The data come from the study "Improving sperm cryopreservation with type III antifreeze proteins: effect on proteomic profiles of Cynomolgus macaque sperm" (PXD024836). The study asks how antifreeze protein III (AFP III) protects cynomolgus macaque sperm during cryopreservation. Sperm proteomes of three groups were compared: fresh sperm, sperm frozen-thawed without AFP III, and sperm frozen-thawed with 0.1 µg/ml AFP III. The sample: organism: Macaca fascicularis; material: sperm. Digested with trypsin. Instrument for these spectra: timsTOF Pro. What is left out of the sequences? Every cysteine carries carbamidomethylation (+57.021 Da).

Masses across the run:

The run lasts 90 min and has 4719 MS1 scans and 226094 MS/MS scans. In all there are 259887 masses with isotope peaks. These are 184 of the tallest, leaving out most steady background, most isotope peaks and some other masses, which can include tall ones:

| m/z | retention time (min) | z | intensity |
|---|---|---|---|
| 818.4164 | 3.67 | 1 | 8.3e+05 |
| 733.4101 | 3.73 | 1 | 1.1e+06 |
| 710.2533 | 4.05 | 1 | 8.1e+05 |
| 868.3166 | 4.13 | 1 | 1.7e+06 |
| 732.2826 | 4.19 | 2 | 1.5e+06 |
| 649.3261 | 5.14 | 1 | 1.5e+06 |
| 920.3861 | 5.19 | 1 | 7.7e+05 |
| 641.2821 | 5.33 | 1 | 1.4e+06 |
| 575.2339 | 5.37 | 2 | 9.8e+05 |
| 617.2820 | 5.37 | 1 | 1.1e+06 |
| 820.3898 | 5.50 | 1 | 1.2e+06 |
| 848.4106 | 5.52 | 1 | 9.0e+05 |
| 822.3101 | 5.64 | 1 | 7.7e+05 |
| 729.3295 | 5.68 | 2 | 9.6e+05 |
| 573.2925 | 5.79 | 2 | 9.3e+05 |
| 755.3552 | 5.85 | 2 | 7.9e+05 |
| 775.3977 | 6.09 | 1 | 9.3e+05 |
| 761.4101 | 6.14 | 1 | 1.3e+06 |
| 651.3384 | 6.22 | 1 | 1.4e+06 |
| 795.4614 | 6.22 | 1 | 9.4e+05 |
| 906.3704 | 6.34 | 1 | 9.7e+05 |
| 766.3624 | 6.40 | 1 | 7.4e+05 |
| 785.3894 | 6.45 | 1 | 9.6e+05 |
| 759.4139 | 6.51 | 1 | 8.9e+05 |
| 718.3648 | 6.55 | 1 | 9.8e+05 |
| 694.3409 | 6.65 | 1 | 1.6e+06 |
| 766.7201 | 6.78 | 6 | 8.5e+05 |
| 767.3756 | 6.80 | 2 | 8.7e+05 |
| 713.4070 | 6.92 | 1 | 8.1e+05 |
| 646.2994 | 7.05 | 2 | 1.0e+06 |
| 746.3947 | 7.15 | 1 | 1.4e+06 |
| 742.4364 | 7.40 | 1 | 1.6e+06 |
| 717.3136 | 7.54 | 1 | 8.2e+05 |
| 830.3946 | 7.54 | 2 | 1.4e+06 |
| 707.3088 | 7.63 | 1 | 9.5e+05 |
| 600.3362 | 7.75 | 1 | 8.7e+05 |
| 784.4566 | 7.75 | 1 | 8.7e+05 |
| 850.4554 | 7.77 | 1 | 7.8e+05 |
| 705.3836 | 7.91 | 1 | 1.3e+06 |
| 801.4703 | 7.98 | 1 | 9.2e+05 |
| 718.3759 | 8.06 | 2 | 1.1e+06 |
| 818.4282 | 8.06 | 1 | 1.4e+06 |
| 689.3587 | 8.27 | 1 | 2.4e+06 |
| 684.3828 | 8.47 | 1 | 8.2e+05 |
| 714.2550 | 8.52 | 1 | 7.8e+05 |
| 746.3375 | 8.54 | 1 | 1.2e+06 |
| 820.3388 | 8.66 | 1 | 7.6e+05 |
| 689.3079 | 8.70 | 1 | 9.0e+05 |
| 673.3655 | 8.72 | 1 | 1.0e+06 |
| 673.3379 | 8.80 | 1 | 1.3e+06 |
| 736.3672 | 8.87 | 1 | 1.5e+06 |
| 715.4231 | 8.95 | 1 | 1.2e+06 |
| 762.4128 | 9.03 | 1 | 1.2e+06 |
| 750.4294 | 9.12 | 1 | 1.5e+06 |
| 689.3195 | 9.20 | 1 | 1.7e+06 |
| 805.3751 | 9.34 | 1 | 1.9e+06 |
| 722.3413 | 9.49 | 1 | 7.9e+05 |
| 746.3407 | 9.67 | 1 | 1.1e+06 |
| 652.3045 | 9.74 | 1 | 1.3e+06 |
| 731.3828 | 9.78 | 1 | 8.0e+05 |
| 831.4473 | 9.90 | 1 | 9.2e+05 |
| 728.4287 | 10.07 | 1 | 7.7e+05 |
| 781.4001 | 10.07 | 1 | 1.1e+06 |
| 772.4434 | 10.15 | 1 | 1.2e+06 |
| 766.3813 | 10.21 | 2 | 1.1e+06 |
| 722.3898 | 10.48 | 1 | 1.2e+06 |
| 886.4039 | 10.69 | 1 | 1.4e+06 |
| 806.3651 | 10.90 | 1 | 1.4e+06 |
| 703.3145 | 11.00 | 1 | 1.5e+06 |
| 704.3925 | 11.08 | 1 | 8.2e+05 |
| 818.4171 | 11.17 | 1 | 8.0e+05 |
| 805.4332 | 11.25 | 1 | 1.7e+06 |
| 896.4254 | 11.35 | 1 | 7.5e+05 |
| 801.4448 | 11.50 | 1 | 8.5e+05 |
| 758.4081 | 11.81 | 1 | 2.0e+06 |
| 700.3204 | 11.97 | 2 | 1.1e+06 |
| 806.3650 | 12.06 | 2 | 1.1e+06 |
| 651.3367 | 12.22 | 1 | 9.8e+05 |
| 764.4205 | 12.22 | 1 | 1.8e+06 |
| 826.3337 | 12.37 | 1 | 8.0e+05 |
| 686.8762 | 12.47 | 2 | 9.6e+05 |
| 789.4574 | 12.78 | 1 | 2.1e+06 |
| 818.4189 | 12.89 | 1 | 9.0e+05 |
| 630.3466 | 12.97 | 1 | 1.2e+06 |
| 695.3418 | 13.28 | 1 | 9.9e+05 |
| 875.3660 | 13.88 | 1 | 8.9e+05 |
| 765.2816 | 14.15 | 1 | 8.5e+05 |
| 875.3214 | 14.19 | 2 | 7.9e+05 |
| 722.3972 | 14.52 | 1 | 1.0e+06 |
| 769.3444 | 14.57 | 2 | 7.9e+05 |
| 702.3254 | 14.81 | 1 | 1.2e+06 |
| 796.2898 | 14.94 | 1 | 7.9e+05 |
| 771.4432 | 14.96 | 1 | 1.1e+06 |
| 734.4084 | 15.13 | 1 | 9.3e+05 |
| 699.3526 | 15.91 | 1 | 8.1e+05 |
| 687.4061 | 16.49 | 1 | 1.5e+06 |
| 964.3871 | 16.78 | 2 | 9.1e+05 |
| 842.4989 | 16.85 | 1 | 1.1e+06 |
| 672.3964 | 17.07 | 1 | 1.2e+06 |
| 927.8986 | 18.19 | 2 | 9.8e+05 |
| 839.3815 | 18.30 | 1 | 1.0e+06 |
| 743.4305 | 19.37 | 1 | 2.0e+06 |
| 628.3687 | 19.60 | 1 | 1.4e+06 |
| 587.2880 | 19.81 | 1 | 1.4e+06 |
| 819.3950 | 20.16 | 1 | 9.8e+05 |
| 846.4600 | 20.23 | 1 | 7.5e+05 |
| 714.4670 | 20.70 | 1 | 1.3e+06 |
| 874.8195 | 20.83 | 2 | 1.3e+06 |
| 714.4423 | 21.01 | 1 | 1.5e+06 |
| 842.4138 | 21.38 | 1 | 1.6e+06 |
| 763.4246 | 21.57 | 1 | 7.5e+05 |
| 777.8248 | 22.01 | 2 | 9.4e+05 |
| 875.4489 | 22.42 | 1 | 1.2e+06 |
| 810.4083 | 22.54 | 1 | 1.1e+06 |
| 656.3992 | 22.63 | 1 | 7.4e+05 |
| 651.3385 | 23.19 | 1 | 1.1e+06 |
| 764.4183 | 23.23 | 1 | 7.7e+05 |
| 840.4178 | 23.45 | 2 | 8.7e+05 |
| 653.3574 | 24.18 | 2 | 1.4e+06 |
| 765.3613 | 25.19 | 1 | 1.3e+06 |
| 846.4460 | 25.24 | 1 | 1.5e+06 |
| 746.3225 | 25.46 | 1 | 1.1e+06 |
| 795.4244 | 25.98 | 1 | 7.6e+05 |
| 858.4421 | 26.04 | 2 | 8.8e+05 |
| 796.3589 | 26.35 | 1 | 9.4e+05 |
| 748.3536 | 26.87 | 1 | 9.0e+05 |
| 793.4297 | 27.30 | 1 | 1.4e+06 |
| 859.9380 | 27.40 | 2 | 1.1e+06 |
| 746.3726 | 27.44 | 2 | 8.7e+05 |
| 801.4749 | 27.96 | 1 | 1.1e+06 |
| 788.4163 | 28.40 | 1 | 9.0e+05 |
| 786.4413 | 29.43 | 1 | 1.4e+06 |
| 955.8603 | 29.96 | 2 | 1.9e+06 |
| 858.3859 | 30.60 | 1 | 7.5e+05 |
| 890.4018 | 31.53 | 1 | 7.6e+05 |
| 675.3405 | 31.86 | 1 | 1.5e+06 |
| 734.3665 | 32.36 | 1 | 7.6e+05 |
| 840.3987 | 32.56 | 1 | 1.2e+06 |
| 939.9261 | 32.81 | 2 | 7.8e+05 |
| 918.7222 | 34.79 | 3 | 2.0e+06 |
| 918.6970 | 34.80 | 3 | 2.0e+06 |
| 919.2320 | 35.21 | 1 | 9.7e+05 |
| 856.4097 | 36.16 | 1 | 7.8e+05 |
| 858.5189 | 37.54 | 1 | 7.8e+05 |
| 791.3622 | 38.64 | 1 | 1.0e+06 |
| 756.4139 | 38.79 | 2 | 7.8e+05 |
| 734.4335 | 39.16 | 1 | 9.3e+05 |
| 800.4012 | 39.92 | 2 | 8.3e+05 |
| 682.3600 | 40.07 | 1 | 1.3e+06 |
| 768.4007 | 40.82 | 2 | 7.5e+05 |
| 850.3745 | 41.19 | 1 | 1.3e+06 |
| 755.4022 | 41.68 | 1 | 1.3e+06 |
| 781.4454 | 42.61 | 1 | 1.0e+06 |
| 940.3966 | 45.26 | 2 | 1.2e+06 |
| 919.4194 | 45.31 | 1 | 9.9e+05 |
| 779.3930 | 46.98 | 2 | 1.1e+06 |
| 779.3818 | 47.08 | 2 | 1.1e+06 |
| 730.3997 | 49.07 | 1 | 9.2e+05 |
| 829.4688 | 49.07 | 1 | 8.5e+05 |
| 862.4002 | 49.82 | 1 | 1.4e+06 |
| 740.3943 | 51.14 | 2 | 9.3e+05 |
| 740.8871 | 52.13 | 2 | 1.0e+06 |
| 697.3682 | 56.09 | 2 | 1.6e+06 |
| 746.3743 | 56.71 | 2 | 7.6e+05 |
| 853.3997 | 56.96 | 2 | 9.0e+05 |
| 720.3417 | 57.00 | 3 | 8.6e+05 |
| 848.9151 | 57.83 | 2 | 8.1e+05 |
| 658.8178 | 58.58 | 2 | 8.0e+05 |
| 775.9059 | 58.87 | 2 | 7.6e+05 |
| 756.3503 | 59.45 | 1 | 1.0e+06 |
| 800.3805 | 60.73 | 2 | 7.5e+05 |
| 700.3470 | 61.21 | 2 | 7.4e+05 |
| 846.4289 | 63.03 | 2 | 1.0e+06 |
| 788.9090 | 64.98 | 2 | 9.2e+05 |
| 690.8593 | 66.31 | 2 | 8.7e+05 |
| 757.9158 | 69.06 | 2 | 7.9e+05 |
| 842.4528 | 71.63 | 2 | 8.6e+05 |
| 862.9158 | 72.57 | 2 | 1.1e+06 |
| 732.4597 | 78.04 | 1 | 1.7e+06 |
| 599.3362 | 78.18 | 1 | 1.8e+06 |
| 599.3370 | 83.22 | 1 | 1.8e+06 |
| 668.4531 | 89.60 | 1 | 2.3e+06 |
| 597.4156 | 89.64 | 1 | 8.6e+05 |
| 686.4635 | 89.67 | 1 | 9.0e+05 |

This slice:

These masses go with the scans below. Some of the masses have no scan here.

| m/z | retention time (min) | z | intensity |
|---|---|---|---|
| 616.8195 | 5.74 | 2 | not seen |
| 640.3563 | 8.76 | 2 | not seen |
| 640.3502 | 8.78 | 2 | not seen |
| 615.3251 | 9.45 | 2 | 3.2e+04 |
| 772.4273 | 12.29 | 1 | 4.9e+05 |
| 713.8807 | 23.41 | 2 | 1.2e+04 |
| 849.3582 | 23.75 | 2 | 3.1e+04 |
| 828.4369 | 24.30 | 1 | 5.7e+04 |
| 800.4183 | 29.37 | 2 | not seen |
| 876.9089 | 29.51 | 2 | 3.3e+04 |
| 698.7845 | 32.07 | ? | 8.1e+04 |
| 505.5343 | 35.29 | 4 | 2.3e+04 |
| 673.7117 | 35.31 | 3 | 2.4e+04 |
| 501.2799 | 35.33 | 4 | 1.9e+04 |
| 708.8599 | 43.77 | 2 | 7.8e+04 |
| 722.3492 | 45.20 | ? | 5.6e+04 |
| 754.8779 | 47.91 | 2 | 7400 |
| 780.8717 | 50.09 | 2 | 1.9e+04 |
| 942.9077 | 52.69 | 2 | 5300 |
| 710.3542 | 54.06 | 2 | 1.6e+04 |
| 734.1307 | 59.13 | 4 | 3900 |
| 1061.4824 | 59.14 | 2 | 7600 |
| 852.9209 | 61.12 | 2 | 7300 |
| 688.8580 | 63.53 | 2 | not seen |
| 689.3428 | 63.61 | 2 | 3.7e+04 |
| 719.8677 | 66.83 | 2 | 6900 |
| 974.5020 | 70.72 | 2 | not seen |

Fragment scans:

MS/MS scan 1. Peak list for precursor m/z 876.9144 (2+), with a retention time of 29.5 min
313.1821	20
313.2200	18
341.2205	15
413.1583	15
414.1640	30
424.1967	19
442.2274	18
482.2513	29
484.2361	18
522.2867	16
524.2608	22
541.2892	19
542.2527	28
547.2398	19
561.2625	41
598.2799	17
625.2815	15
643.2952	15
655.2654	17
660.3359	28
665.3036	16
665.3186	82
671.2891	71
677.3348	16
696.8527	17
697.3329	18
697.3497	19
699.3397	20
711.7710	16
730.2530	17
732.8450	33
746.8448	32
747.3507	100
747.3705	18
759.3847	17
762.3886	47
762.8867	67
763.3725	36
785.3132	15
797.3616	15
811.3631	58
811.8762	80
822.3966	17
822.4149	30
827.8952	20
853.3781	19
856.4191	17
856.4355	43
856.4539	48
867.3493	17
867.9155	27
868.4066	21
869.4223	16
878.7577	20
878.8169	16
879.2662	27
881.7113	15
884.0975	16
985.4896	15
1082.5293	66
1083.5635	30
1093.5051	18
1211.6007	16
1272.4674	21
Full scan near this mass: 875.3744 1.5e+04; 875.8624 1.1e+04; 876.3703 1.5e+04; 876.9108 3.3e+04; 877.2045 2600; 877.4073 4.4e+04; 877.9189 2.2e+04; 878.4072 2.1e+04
Interpretation: GGDPSKEPEPVVHYEI
Certainty: 0.99
Peak identities: 313.1821 -> internal PSK | 414.1640 -> b5 | 424.1967 -> y3 | 442.2274 -> internal PSKE | 484.2361 -> y8-H2O++ | 522.2867 -> internal PEPVV | 542.2527 -> b6 | 561.2625 -> y4 | 643.2952 -> a7 | 660.3359 -> y5 | 665.3186 -> b13++ | 671.2891 -> b7 | 746.8448 -> b14++ | 759.3847 -> y6 | 762.3886 -> y13++ | 762.8867 -> y13++ iso1 | 811.3631 -> b15++ | 856.4539 -> y7 | 867.9155 -> parent-H2O++ | 868.4066 -> parent-NH3++ | 985.4896 -> y8 | 1082.5293 -> y9 | 1093.5051 -> b11 | 1211.6007 -> y10

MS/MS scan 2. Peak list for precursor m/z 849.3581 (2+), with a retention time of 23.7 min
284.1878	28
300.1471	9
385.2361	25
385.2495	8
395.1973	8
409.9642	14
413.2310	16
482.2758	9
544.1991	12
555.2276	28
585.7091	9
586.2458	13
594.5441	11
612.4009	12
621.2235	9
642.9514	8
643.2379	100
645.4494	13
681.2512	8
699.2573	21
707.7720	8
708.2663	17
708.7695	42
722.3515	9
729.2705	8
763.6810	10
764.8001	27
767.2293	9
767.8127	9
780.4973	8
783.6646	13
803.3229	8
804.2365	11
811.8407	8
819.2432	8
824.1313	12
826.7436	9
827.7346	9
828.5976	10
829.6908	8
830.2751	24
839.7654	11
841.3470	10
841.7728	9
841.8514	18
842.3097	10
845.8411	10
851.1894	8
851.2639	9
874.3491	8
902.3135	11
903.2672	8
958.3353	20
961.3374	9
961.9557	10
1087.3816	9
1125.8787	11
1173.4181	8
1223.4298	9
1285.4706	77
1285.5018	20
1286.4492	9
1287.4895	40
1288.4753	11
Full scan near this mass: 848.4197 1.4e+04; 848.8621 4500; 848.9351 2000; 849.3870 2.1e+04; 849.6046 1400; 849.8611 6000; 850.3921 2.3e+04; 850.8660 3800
Interpretation: GILEPTEQCDCGYR
Certainty: 0.90
Peak identities: 395.1973 -> y3 | 413.2310 -> b4 | 544.1991 -> y8++ | 555.2276 -> y4 | 585.7091 -> y9-H2O++ | 643.2379 -> y10++ | 699.2573 -> y11-NH3++ | 707.7720 -> y11++ | 722.3515 -> b7-H2O | 811.8407 -> y13-H2O++ | 830.2751 -> y6 | 958.3353 -> y7 | 1087.3816 -> y8 | 1285.5018 -> y10

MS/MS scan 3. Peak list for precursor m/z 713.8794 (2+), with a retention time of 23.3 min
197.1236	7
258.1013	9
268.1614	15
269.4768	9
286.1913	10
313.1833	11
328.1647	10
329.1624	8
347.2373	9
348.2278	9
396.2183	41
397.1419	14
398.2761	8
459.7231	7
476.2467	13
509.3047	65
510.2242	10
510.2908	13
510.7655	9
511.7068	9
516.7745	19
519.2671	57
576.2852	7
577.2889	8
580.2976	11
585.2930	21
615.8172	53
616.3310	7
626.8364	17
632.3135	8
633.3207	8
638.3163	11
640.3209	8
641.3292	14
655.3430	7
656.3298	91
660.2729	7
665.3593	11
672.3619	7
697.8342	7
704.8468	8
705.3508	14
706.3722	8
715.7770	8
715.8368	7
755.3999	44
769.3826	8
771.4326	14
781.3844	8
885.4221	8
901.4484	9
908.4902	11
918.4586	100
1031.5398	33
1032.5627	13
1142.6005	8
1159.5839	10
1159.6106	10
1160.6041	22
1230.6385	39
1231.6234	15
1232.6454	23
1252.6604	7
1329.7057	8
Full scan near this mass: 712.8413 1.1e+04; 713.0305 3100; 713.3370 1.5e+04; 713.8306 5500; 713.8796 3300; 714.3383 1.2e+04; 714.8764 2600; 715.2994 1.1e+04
Interpretation: PVAQIYVHGDSLK
Certainty: 0.99
Peak identities: 197.1236 -> b2 | 268.1614 -> b3 | 313.1833 -> internal AQI | 396.2183 -> b4 | 397.1419 -> internal HGDS | 476.2467 -> internal AQIY | 509.3047 -> b5 | 519.2671 -> y5 | 580.2976 -> y10++ | 615.8172 -> y11++ | 632.3135 -> b12-NH3++ | 638.3163 -> y6-H2O | 655.3430 -> b6-NH3 | 656.3298 -> y6 | 665.3593 -> y12++ | 672.3619 -> b6 | 755.3999 -> y7 | 771.4326 -> b7 | 901.4484 -> y8-NH3 | 908.4902 -> b8 | 918.4586 -> y8 | 1031.5398 -> y9 | 1159.6106 -> y10 | 1230.6385 -> y11 | 1329.7057 -> y12

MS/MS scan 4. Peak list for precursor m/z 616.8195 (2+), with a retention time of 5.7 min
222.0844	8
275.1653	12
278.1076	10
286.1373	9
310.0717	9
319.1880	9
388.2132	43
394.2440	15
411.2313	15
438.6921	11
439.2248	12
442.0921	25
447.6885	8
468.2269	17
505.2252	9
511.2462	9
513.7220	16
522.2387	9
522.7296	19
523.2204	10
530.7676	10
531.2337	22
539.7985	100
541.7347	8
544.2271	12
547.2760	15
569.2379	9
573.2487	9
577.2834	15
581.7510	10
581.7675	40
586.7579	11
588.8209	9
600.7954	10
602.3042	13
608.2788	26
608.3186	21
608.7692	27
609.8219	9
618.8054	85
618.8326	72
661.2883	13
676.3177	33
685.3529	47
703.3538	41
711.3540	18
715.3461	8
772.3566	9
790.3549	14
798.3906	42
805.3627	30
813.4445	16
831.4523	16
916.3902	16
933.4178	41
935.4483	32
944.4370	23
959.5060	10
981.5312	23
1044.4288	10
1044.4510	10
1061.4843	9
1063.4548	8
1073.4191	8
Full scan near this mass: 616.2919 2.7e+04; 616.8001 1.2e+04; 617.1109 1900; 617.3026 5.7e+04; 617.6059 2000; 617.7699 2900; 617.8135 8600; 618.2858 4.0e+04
Interpretation: TATQKTVDGPSK
Certainty: 0.75
Peak identities: 388.2132 -> y4 | 602.3042 -> y6 | 608.3186 -> parent-NH3++ | 685.3529 -> y7-H2O | 703.3538 -> y7 | 813.4445 -> y8-H2O | 831.4523 -> y8 | 959.5060 -> y9

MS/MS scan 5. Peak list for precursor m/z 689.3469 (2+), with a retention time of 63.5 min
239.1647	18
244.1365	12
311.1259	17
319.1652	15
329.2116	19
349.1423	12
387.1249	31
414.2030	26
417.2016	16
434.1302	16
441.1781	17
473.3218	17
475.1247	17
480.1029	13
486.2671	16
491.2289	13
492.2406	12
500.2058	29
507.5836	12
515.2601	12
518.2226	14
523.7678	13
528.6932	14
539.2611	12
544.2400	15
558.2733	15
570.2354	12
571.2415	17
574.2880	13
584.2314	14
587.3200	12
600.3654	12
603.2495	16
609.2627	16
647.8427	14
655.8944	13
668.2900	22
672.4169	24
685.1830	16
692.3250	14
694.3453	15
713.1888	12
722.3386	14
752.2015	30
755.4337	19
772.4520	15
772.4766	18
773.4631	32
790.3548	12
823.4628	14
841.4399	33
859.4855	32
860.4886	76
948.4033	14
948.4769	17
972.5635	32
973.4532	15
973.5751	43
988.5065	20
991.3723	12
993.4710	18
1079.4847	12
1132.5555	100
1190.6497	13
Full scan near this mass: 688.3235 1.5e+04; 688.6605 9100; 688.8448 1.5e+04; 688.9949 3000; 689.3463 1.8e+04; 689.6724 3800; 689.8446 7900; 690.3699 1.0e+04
Interpretation: DASMLSTAQ(+0.98)ALLR
Certainty: 0.65
Peak identities: 518.2226 -> b5 | 587.3200 -> y11-H2O++ | 672.4169 -> y6 | 755.4337 -> y7-H2O | 773.4631 -> y7 | 860.4886 -> y8 | 973.5751 -> y9

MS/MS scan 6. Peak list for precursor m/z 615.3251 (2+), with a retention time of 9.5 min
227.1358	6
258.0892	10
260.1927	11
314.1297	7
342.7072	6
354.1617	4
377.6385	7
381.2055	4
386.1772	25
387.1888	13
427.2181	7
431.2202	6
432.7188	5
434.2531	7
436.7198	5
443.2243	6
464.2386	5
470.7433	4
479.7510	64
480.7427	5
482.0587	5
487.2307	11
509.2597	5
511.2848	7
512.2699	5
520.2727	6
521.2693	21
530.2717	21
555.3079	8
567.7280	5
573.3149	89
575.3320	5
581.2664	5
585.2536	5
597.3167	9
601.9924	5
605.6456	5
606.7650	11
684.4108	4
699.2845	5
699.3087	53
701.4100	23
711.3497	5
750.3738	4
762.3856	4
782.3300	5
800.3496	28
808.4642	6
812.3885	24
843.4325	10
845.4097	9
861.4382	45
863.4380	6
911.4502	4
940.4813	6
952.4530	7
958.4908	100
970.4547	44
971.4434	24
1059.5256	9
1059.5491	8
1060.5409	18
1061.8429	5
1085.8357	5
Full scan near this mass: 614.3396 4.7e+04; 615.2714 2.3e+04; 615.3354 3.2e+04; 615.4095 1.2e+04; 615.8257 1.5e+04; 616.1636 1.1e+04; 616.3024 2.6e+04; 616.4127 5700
Interpretation: GITPCKPTDIK
Certainty: 0.99
Peak identities: 258.0892 -> internal PC | 260.1927 -> y2 | 314.1297 -> internal PTD | 431.2202 -> y7++ | 470.7433 -> y8-H2O++ | 479.7510 -> y8++ | 487.2307 -> internal TPCK | 521.2693 -> y9-H2O++ | 530.2717 -> y9++ | 555.3079 -> y5-H2O | 573.3149 -> y5 | 699.3087 -> internal PCKPTD | 701.4100 -> y6 | 843.4325 -> y7-H2O | 861.4382 -> y7 | 940.4813 -> y8-H2O | 952.4530 -> b9-H2O | 958.4908 -> y8 | 970.4547 -> b9 | 1059.5491 -> y9

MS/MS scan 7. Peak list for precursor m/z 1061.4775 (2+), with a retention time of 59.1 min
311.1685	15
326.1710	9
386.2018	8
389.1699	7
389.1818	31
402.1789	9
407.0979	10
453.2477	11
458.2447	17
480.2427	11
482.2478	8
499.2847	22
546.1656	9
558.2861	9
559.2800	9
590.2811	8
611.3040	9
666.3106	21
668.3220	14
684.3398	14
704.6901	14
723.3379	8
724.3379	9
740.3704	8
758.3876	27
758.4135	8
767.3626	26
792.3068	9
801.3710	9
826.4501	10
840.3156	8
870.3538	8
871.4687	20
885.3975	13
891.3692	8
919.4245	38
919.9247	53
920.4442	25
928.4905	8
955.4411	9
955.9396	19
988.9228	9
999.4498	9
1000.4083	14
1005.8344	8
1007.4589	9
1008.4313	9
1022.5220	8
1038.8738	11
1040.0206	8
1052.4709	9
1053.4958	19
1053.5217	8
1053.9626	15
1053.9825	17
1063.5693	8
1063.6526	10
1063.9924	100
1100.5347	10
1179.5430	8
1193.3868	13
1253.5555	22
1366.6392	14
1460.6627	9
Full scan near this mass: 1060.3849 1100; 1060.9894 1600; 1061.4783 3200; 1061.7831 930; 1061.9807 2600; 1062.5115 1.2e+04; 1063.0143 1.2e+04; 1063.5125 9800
Interpretation: DPAPVNQYGANSAMFTYFK as its M+1 isotope
Certainty: 0.40
Also possible: DPAPVN(+0.98)QYGANSAMFTYFK - 0.10
Peak identities (first sequence): 480.2427 -> b5 | 558.2861 -> y4 | 590.2811 -> y10++ | 885.3975 -> b8 | 919.4245 -> y16++ | 919.9247 -> y16++ iso1 | 1052.4709 -> parent-NH3++ | 1179.5430 -> y10

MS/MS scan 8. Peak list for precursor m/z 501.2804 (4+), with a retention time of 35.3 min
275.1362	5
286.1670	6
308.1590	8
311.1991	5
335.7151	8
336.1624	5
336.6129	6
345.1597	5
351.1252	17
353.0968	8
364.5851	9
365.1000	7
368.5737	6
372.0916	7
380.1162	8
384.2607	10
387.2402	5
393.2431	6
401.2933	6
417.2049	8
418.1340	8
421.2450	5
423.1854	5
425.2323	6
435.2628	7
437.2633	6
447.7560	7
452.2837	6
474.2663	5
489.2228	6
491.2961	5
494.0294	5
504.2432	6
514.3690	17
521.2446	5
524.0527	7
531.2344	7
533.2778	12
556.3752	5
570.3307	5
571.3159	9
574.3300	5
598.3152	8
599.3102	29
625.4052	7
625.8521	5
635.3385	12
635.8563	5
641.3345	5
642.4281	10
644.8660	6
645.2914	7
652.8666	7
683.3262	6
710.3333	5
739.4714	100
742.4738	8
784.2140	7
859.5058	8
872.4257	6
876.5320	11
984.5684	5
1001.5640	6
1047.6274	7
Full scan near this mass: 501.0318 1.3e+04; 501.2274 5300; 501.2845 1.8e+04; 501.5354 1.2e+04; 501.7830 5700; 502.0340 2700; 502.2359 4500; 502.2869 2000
Interpretation: (-17.03)-QVKPYVEEGLHPQIIIR
Certainty: 0.90
Peak identities: 384.2607 -> y3-NH3 | 401.2933 -> y3 | 452.2837 -> internal PQII | 514.3690 -> y4 | 599.3102 -> b5 | 625.4052 -> y5-NH3 | 642.4281 -> y5 | 652.8666 -> y11++ | 739.4714 -> y6 | 859.5058 -> y7-NH3 | 876.5320 -> y7

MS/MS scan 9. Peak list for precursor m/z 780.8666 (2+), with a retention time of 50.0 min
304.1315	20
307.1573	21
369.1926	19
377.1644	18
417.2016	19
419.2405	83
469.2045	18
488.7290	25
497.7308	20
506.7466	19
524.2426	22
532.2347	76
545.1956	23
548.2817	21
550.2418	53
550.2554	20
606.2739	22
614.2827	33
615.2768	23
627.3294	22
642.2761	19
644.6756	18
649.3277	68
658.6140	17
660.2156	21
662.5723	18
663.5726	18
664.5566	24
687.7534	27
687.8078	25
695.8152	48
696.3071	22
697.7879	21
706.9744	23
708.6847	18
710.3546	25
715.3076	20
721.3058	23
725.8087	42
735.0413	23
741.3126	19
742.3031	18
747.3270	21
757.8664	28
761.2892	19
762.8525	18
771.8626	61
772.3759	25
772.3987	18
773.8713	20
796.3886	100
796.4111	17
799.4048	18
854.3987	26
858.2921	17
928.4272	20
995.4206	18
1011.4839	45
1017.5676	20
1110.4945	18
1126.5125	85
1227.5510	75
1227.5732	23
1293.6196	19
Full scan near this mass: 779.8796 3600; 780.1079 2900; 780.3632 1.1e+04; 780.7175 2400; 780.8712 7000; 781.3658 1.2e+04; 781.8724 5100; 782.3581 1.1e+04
Interpretation: LGYTDSQFTELMR
Certainty: 0.99
Peak identities: 419.2405 -> y3 | 497.7308 -> y8-NH3++ | 532.2347 -> b5-H2O | 548.2817 -> y4 | 550.2418 -> b5 | 614.2827 -> y10++ | 649.3277 -> y5 | 695.8152 -> y11++ | 747.3270 -> b7-H2O | 771.8626 -> parent-H2O++ | 796.3886 -> y6 | 1011.4839 -> y8 | 1126.5125 -> y9 | 1227.5510 -> y10

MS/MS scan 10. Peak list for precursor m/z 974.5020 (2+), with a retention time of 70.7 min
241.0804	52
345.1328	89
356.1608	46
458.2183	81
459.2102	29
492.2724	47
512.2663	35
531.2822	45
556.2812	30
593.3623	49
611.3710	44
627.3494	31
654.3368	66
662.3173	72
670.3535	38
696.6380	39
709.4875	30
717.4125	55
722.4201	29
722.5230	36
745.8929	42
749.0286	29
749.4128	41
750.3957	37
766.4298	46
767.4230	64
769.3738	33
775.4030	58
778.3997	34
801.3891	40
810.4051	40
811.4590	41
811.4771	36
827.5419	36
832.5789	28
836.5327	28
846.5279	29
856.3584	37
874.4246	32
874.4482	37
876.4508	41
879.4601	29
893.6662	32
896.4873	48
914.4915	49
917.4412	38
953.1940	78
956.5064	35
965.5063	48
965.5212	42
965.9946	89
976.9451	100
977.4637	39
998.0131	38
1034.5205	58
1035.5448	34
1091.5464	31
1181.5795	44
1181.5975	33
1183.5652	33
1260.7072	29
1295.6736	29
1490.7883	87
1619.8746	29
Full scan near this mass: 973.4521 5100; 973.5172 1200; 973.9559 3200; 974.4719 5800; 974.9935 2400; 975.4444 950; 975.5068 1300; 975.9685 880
Interpretation: ISQEPVLFGTTIMENIR
Certainty: 0.99
Peak identities: 458.2183 -> b4 | 531.2822 -> y4 | 654.3368 -> b6 | 662.3173 -> y5 | 745.8929 -> y13++ | 749.4128 -> b7-H2O | 750.3957 -> b7-NH3 | 767.4230 -> b7 | 775.4030 -> y6 | 810.4051 -> y14++ | 874.4482 -> y15++ | 876.4508 -> y7 | 896.4873 -> b8-H2O | 914.4915 -> b8 | 965.5063 -> parent-H2O++ | 965.9946 -> parent-NH3++ | 1034.5205 -> y9 | 1181.5975 -> y10 | 1490.7883 -> y13

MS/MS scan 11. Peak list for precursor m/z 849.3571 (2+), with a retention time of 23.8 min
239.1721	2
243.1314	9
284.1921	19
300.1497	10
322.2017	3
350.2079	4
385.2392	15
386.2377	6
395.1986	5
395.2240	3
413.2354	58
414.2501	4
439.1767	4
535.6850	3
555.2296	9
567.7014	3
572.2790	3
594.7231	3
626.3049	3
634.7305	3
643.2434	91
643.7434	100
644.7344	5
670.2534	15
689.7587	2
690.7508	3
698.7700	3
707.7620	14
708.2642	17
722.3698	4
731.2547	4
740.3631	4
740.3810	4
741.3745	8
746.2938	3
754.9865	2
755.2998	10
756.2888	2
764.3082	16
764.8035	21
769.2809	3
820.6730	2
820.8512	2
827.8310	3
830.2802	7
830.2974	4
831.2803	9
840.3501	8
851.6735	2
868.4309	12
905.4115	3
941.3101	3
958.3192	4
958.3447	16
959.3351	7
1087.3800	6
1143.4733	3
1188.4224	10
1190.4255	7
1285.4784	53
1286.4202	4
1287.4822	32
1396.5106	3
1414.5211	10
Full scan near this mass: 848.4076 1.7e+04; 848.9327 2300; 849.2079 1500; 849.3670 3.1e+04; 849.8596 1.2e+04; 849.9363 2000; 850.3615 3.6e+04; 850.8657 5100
Same precursor as scan 2 and at about the same time. The peaks in common include scan 2's b4, y3, y4, y7, y8, y10, y10++ and y11++.
Interpretation: GILEPTEQCDCGYR
Certainty: 0.99
Peak identities: 243.1314 -> internal LE | 284.1921 -> b3 | 385.2392 -> a4 | 395.1986 -> y3 | 395.2240 -> b4-H2O | 413.2354 -> b4 | 535.6850 -> y8-NH3++ | 555.2296 -> y4 | 594.7231 -> y9++ | 634.7305 -> y10-NH3++ | 643.2434 -> y10++ | 643.7434 -> y10++ iso1 | 670.2534 -> y5 | 698.7700 -> y11-H2O++ | 707.7620 -> y11++ | 708.2642 -> y11++ iso1 | 722.3698 -> b7-H2O | 731.2547 -> internal PTEQCD | 740.3810 -> b7 | 755.2998 -> y12-H2O++ | 764.3082 -> y12++ | 764.8035 -> y12++ iso1 | 820.8512 -> y13++ | 830.2974 -> y6 | 840.3501 -> parent-H2O++ | 868.4309 -> b8 | 941.3101 -> y7-NH3 | 958.3447 -> y7 | 1087.3800 -> y8 | 1143.4733 -> b10 | 1188.4224 -> y9 | 1285.4784 -> y10 | 1396.5106 -> y11-H2O | 1414.5211 -> y11

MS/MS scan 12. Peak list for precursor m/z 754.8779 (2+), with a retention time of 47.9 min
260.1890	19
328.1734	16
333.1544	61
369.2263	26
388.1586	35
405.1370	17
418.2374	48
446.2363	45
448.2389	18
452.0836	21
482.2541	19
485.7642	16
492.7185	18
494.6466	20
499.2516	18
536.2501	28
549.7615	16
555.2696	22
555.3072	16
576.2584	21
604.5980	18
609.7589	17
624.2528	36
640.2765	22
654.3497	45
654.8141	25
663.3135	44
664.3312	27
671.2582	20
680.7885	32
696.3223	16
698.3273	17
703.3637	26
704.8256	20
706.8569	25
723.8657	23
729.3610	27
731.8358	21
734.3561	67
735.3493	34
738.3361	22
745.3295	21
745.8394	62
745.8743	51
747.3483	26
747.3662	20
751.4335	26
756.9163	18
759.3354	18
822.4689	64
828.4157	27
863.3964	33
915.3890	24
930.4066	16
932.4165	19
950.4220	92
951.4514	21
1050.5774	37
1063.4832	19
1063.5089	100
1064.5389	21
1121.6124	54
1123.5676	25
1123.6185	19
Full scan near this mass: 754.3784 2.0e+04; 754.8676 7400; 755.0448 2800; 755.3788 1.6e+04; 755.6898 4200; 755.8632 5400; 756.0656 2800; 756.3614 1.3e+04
Interpretation: FANILSEACSLQR
Certainty: 0.90
Peak identities: 333.1544 -> b3 | 446.2363 -> b4 | 663.3135 -> y5 | 734.3561 -> y6 | 745.8743 -> parent-H2O++ | 828.4157 -> b8-H2O | 863.3964 -> y7 | 932.4165 -> y8-H2O | 950.4220 -> y8 | 1063.5089 -> y9

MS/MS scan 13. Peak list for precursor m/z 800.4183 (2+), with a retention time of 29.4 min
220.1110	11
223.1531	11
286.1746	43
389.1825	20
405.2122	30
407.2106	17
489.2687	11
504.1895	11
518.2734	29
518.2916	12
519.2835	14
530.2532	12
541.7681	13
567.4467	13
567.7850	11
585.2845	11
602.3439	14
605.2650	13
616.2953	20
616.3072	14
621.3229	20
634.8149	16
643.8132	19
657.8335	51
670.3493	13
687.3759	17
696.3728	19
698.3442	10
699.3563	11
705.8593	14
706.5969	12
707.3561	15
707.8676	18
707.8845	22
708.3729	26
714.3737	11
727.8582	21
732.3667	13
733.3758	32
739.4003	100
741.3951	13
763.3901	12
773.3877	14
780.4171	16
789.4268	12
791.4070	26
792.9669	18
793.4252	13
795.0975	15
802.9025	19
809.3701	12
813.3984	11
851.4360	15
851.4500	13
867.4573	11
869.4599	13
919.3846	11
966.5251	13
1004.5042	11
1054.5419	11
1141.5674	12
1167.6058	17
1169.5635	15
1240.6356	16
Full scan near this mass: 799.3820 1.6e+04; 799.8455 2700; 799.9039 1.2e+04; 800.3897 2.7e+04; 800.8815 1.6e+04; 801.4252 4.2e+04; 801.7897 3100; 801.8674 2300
Interpretation: SVVFNSVQHLQDVK
Certainty: 0.99
Peak identities: 286.1746 -> b3 | 489.2687 -> y4 | 518.2734 -> y9-H2O++ | 530.2532 -> b5-NH3 | 602.3439 -> y5 | 616.3072 -> b6-H2O | 657.8335 -> y11++ | 707.3561 -> y12++ | 733.3758 -> b7 | 739.4003 -> y6 | 791.4070 -> parent-H2O++ | 867.4573 -> y7 | 966.5251 -> y8 | 1167.6058 -> y10

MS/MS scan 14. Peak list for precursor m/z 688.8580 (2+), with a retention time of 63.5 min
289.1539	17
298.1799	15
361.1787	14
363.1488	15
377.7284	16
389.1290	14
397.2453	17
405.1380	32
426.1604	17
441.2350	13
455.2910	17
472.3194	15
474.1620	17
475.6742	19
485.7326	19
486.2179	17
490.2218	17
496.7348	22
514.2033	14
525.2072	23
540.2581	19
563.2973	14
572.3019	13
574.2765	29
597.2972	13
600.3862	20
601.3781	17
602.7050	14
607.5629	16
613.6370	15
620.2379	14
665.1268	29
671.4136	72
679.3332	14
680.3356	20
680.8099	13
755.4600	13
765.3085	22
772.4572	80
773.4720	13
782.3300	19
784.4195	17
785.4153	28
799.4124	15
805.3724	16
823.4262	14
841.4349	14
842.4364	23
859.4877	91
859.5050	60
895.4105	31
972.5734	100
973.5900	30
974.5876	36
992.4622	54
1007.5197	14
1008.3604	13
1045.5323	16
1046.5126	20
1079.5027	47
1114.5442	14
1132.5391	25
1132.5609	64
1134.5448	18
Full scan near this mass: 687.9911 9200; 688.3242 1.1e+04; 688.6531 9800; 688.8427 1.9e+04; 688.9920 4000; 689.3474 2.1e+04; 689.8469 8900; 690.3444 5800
Interpretation: DASMLSTAQALLR
Certainty: 0.99
Peak identities: 377.7284 -> y7-H2O++ | 405.1380 -> b4 | 455.2910 -> y4-NH3 | 472.3194 -> y4 | 600.3862 -> y5 | 671.4136 -> y6 | 680.3356 -> parent-NH3++ | 772.4572 -> y7 | 859.5050 -> y8 | 972.5734 -> y9

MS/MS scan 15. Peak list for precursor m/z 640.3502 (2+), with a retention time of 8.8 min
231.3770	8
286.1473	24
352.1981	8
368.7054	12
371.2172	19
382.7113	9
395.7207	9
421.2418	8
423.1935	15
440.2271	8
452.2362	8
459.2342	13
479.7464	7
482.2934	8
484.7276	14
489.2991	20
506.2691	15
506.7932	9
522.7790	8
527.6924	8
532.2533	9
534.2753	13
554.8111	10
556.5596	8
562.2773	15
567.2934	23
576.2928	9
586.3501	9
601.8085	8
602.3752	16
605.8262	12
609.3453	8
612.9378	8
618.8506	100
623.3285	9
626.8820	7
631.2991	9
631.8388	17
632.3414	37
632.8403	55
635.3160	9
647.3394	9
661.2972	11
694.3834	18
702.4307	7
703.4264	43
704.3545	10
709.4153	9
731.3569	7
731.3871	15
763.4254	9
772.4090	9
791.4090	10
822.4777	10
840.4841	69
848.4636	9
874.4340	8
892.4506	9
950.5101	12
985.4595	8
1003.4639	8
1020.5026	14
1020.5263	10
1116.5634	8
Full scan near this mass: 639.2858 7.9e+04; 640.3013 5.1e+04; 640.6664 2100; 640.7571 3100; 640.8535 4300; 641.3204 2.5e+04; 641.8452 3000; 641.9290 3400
Interpretation: GPNK(+43.01)HTLTQIK
Certainty: 0.85
Peak identities: 423.1935 -> b4-NH3 | 440.2271 -> b4 | 489.2991 -> y4 | 554.8111 -> y9-NH3++ | 567.2934 -> b10++ | 602.3752 -> y5 | 631.8388 -> parent-NH3++ | 661.2972 -> b6-NH3 | 703.4264 -> y6 | 791.4090 -> b7 | 822.4777 -> y7-H2O | 840.4841 -> y7 | 874.4340 -> b8-H2O | 892.4506 -> b8 | 1020.5263 -> b9 | 1116.5634 -> b10-NH3

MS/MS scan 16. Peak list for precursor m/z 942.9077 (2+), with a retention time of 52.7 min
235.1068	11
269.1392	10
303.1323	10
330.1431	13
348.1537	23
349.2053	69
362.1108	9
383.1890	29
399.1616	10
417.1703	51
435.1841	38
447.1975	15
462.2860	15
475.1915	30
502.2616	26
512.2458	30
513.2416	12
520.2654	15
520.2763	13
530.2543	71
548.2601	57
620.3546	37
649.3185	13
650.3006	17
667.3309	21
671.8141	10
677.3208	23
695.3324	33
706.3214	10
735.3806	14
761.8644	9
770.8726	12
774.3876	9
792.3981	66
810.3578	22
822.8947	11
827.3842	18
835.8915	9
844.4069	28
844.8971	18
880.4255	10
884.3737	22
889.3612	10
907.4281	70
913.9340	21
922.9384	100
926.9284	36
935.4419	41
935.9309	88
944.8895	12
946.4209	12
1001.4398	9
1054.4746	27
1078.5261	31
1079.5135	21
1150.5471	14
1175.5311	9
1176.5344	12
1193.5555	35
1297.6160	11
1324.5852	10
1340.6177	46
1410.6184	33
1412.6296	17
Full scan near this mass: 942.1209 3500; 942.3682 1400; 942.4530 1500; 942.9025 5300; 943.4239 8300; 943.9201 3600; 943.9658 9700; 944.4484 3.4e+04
Interpretation: none found

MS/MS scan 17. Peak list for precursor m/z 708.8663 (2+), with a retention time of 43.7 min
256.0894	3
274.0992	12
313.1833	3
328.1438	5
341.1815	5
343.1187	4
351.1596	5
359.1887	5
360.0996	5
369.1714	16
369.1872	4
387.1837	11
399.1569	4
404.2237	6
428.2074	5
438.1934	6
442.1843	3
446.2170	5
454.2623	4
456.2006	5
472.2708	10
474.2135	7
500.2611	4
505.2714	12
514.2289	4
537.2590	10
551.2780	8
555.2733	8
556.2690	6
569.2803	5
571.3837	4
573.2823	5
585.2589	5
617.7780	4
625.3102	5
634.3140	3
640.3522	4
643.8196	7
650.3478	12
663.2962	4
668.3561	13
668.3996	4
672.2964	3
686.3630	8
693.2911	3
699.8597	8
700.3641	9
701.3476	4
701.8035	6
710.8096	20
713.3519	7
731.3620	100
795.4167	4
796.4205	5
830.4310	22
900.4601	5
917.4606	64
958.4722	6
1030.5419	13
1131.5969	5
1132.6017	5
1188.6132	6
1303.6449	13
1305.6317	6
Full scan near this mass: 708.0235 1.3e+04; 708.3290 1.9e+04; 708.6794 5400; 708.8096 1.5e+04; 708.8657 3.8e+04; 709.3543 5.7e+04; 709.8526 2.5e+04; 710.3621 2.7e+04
Interpretation: IDGTISVPETWAK
Certainty: 0.99
Peak identities: 256.0894 -> internal DGT-H2O | 274.0992 -> internal DGT | 328.1438 -> internal PET | 359.1887 -> a4 | 369.1714 -> b4-H2O | 387.1837 -> b4 | 404.2237 -> y3 | 472.2708 -> a5 | 500.2611 -> b5 | 505.2714 -> y4 | 569.2803 -> b6-H2O | 585.2589 -> internal PETWA | 634.3140 -> y5 | 668.3561 -> b7-H2O | 686.3630 -> b7 | 699.8597 -> parent-H2O++ | 700.3641 -> parent-H2O++ iso1 | 713.3519 -> y6-H2O | 731.3620 -> y6 | 830.4310 -> y7 | 917.4606 -> y8 | 1030.5419 -> y9 | 1131.5969 -> y10 | 1132.6017 -> y10 iso1 | 1188.6132 -> y11 | 1303.6449 -> y12

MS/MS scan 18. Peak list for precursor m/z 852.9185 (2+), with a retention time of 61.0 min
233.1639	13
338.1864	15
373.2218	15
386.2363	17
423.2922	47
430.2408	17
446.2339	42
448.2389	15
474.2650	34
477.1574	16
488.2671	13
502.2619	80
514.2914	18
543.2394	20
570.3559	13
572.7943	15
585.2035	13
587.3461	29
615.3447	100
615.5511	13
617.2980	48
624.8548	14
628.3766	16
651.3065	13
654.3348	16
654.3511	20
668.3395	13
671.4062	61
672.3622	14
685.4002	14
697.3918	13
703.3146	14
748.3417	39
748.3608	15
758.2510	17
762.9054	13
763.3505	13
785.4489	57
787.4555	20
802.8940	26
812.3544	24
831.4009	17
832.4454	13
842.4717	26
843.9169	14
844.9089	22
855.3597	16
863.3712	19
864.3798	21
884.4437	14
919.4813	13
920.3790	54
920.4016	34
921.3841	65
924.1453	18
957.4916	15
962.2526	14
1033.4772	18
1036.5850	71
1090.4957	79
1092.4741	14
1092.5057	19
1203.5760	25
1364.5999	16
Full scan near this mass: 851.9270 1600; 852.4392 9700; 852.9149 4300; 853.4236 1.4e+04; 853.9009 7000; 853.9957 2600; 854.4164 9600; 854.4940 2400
Interpretation: none found

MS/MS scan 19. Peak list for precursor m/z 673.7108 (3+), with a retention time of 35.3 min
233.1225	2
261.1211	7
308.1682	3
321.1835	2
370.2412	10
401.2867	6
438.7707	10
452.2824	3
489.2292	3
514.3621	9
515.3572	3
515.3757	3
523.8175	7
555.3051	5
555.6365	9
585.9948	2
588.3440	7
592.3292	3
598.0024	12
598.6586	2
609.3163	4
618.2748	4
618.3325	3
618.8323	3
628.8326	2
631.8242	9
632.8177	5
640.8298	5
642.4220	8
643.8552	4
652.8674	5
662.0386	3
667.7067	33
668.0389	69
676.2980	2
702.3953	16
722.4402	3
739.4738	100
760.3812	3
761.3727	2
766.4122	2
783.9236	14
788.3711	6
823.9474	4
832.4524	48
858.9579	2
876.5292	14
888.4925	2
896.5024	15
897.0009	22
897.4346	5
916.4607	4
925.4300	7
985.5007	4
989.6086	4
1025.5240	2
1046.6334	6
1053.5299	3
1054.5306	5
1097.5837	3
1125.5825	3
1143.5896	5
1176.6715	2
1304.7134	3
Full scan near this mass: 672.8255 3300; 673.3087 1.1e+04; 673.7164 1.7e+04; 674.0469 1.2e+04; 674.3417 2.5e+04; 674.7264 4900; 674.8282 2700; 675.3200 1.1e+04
Relative to scan 8, this peptide measures about 17.02 Da heavier. Shared peaks include that scan's y3, y4, y5, y6, y7 and y11++.
Interpretation: QVKPYVEEGLHPQIIIR
Certainty: 0.99
Peak identities: 261.1211 -> internal PY | 308.1682 -> internal GLH | 370.2412 -> y6++ | 401.2867 -> y3 | 438.7707 -> y7++ | 452.2824 -> internal PQII | 489.2292 -> internal PYVE | 514.3621 -> y4 | 523.8175 -> y9++ | 555.3051 -> y14+++ | 555.6365 -> y14+++ iso1 | 588.3440 -> y10++ | 598.0024 -> y15+++ | 631.8242 -> b11-H2O++ | 640.8298 -> b11++ | 642.4220 -> y5 | 643.8552 -> y11-H2O++ | 652.8674 -> y11++ | 667.7067 -> parent-H2O+++ | 668.0389 -> parent-NH3+++ | 702.3953 -> y12++ | 722.4402 -> y6-NH3 | 739.4738 -> y6 | 783.9236 -> y13++ | 823.9474 -> y14-NH3++ | 832.4524 -> y14++ | 876.5292 -> y7 | 896.5024 -> y15++ | 897.0009 -> y15++ iso1 | 989.6086 -> y8 | 1046.6334 -> y9 | 1125.5825 -> b10-H2O | 1143.5896 -> b10 | 1304.7134 -> y11

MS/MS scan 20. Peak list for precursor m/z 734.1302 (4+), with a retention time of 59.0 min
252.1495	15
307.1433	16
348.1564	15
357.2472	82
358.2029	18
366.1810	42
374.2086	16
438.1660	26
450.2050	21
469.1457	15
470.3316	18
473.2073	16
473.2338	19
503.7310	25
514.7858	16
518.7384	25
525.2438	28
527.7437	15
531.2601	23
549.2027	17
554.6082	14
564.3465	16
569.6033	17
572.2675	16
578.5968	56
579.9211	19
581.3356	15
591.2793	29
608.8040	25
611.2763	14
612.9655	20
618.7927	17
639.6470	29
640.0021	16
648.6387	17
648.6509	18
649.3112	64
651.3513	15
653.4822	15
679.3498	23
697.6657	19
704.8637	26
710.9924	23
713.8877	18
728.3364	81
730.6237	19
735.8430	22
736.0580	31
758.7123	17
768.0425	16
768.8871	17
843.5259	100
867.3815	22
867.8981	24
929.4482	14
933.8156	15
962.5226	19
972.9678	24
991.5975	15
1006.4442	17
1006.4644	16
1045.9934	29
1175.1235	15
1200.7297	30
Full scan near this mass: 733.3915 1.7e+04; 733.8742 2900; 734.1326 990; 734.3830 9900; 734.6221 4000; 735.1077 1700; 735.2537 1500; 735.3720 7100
Interpretation: HLDPQHPQTIEQGHDPLFPIYLPLK
Certainty: 0.90
Peak identities: 348.1564 -> b3-H2O | 357.2472 -> y3 | 366.1810 -> b3 | 438.1660 -> internal QGHD | 470.3316 -> y4 | 473.2338 -> internal DPLF | 518.7384 -> b9-H2O++ | 527.7437 -> b9++ | 578.5968 -> b15+++ | 591.2793 -> b5 | 648.6509 -> b17+++ | 697.6657 -> b18+++ | 728.3364 -> b6 | 736.0580 -> y19+++ | 843.5259 -> y7 | 867.3815 -> b15++ | 1045.9934 -> b18++ | 1200.7297 -> y10

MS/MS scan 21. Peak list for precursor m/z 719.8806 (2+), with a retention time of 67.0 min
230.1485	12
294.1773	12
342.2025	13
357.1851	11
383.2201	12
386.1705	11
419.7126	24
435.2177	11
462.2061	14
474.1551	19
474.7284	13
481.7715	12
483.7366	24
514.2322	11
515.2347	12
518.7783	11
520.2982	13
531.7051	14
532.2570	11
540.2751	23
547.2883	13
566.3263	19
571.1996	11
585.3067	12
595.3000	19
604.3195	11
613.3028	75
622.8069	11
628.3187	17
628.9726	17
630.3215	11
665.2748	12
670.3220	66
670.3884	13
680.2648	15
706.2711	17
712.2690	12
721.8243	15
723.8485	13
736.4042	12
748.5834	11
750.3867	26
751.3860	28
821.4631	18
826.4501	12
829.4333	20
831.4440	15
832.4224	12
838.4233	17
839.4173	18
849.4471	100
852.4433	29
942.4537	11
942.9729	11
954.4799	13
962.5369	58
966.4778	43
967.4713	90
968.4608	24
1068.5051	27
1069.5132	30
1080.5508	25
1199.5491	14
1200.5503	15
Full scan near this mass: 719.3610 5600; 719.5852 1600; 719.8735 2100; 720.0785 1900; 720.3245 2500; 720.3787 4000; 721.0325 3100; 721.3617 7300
Interpretation: THFAGVGPAQLLDL
Certainty: 0.75
Peak identities: 342.2025 -> y3-H2O | 386.1705 -> b3 | 419.7126 -> b9++ | 474.7284 -> b10-H2O++ | 483.7366 -> b10++ | 514.2322 -> b5 | 540.2751 -> b11++ | 585.3067 -> a6 | 595.3000 -> b6-H2O | 613.3028 -> b6 | 670.3220 -> b7 | 826.4501 -> y8 | 838.4233 -> b9 | 966.4778 -> b10

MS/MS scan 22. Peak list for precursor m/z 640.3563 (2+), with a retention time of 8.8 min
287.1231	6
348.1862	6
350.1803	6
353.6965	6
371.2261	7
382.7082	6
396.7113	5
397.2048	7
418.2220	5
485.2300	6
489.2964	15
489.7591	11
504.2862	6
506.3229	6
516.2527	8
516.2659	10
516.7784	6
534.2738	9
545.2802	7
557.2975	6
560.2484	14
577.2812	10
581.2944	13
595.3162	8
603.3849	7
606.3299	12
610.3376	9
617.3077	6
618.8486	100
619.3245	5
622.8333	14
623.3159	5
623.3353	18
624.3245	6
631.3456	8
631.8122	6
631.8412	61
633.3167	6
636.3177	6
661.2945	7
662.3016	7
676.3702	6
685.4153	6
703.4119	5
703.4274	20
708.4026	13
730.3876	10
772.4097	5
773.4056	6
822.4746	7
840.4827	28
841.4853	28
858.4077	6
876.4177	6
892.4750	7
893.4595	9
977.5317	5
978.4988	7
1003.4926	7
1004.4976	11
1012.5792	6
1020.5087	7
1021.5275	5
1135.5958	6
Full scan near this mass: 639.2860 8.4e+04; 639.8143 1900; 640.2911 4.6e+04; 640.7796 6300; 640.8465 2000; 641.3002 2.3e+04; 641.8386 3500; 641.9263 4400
Same precursor as scan 15 and at about the same time. The peaks in common include that scan's b9, y4, y6 and y7.
Interpretation: GPNK(+43.01)HTLTQIK
Certainty: 0.65
Also possible: (+43.01)-GPNKHTLTQIK - 0.25
Peak identities (first sequence): 371.2261 -> y3-NH3 | 489.2964 -> y4 | 560.2484 -> b5-NH3 | 577.2812 -> b5 | 631.3456 -> parent-H2O++ | 631.8412 -> parent-NH3++ | 661.2945 -> b6-NH3 | 685.4153 -> y6-H2O | 703.4274 -> y6 | 822.4746 -> y7-H2O | 840.4827 -> y7 | 841.4853 -> y7 iso1 | 1003.4926 -> b9-NH3 | 1020.5087 -> b9

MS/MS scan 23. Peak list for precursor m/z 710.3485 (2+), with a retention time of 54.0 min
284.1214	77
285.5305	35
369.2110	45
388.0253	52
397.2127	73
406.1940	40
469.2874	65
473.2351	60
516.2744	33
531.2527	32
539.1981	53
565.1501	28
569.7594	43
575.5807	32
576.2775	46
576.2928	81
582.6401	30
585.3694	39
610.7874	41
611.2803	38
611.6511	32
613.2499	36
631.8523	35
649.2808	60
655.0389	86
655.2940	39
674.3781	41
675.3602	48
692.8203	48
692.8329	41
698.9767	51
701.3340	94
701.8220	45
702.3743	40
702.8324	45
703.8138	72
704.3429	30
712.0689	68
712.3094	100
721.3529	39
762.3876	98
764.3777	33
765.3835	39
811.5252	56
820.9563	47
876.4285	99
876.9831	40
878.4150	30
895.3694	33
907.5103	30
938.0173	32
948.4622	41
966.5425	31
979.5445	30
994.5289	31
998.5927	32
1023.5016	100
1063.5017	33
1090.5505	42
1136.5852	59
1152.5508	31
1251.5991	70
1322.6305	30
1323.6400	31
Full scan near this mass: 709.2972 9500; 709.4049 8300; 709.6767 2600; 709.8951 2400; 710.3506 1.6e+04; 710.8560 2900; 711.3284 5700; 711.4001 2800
Interpretation: PADLFNSVMNVGR
Certainty: 0.99
Peak identities: 284.1214 -> b3 | 369.2110 -> a4 | 397.2127 -> b4 | 576.2928 -> y5 | 675.3602 -> y6 | 762.3876 -> y7 | 876.4285 -> y8 | 1023.5016 -> y9 | 1136.5852 -> y10 | 1251.5991 -> y11 | 1322.6305 -> y12 | 1323.6400 -> y12 iso1

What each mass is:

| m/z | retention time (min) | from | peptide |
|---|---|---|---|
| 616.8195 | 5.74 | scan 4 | TATQKTVDGPSK (uncertain) |
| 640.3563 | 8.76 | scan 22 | GPNK(+43.01)HTLTQIK (site uncertain) |
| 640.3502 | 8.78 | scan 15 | GPNK(+43.01)HTLTQIK |
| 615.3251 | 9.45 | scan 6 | GITPCKPTDIK |
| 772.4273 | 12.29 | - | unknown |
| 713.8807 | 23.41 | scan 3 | PVAQIYVHGDSLK |
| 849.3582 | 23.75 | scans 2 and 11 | GILEPTEQCDCGYR |
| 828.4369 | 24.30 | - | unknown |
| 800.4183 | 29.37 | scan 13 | SVVFNSVQHLQDVK |
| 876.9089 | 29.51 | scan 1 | GGDPSKEPEPVVHYEI |
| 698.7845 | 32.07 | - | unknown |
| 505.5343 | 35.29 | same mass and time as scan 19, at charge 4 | QVKPYVEEGLHPQIIIR |
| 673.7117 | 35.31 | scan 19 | QVKPYVEEGLHPQIIIR |
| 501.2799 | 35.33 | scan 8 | (-17.03)-QVKPYVEEGLHPQIIIR |
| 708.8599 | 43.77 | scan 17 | IDGTISVPETWAK |
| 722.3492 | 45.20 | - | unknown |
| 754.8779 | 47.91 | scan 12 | FANILSEACSLQR |
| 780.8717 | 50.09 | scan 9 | LGYTDSQFTELMR |
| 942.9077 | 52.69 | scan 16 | unknown |
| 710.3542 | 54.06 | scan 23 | PADLFNSVMNVGR |
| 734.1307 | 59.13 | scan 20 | HLDPQHPQTIEQGHDPLFPIYLPLK |
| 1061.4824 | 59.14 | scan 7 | DPAPVNQYGANSAMFTYFK as its M+1 isotope (only a guess) |
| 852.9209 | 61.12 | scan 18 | unknown |
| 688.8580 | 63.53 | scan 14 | DASMLSTAQALLR |
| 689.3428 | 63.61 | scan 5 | DASMLSTAQ(+0.98)ALLR (uncertain) |
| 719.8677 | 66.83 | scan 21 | THFAGVGPAQLLDL (uncertain) |
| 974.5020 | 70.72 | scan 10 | ISQEPVLFGTTIMENIR |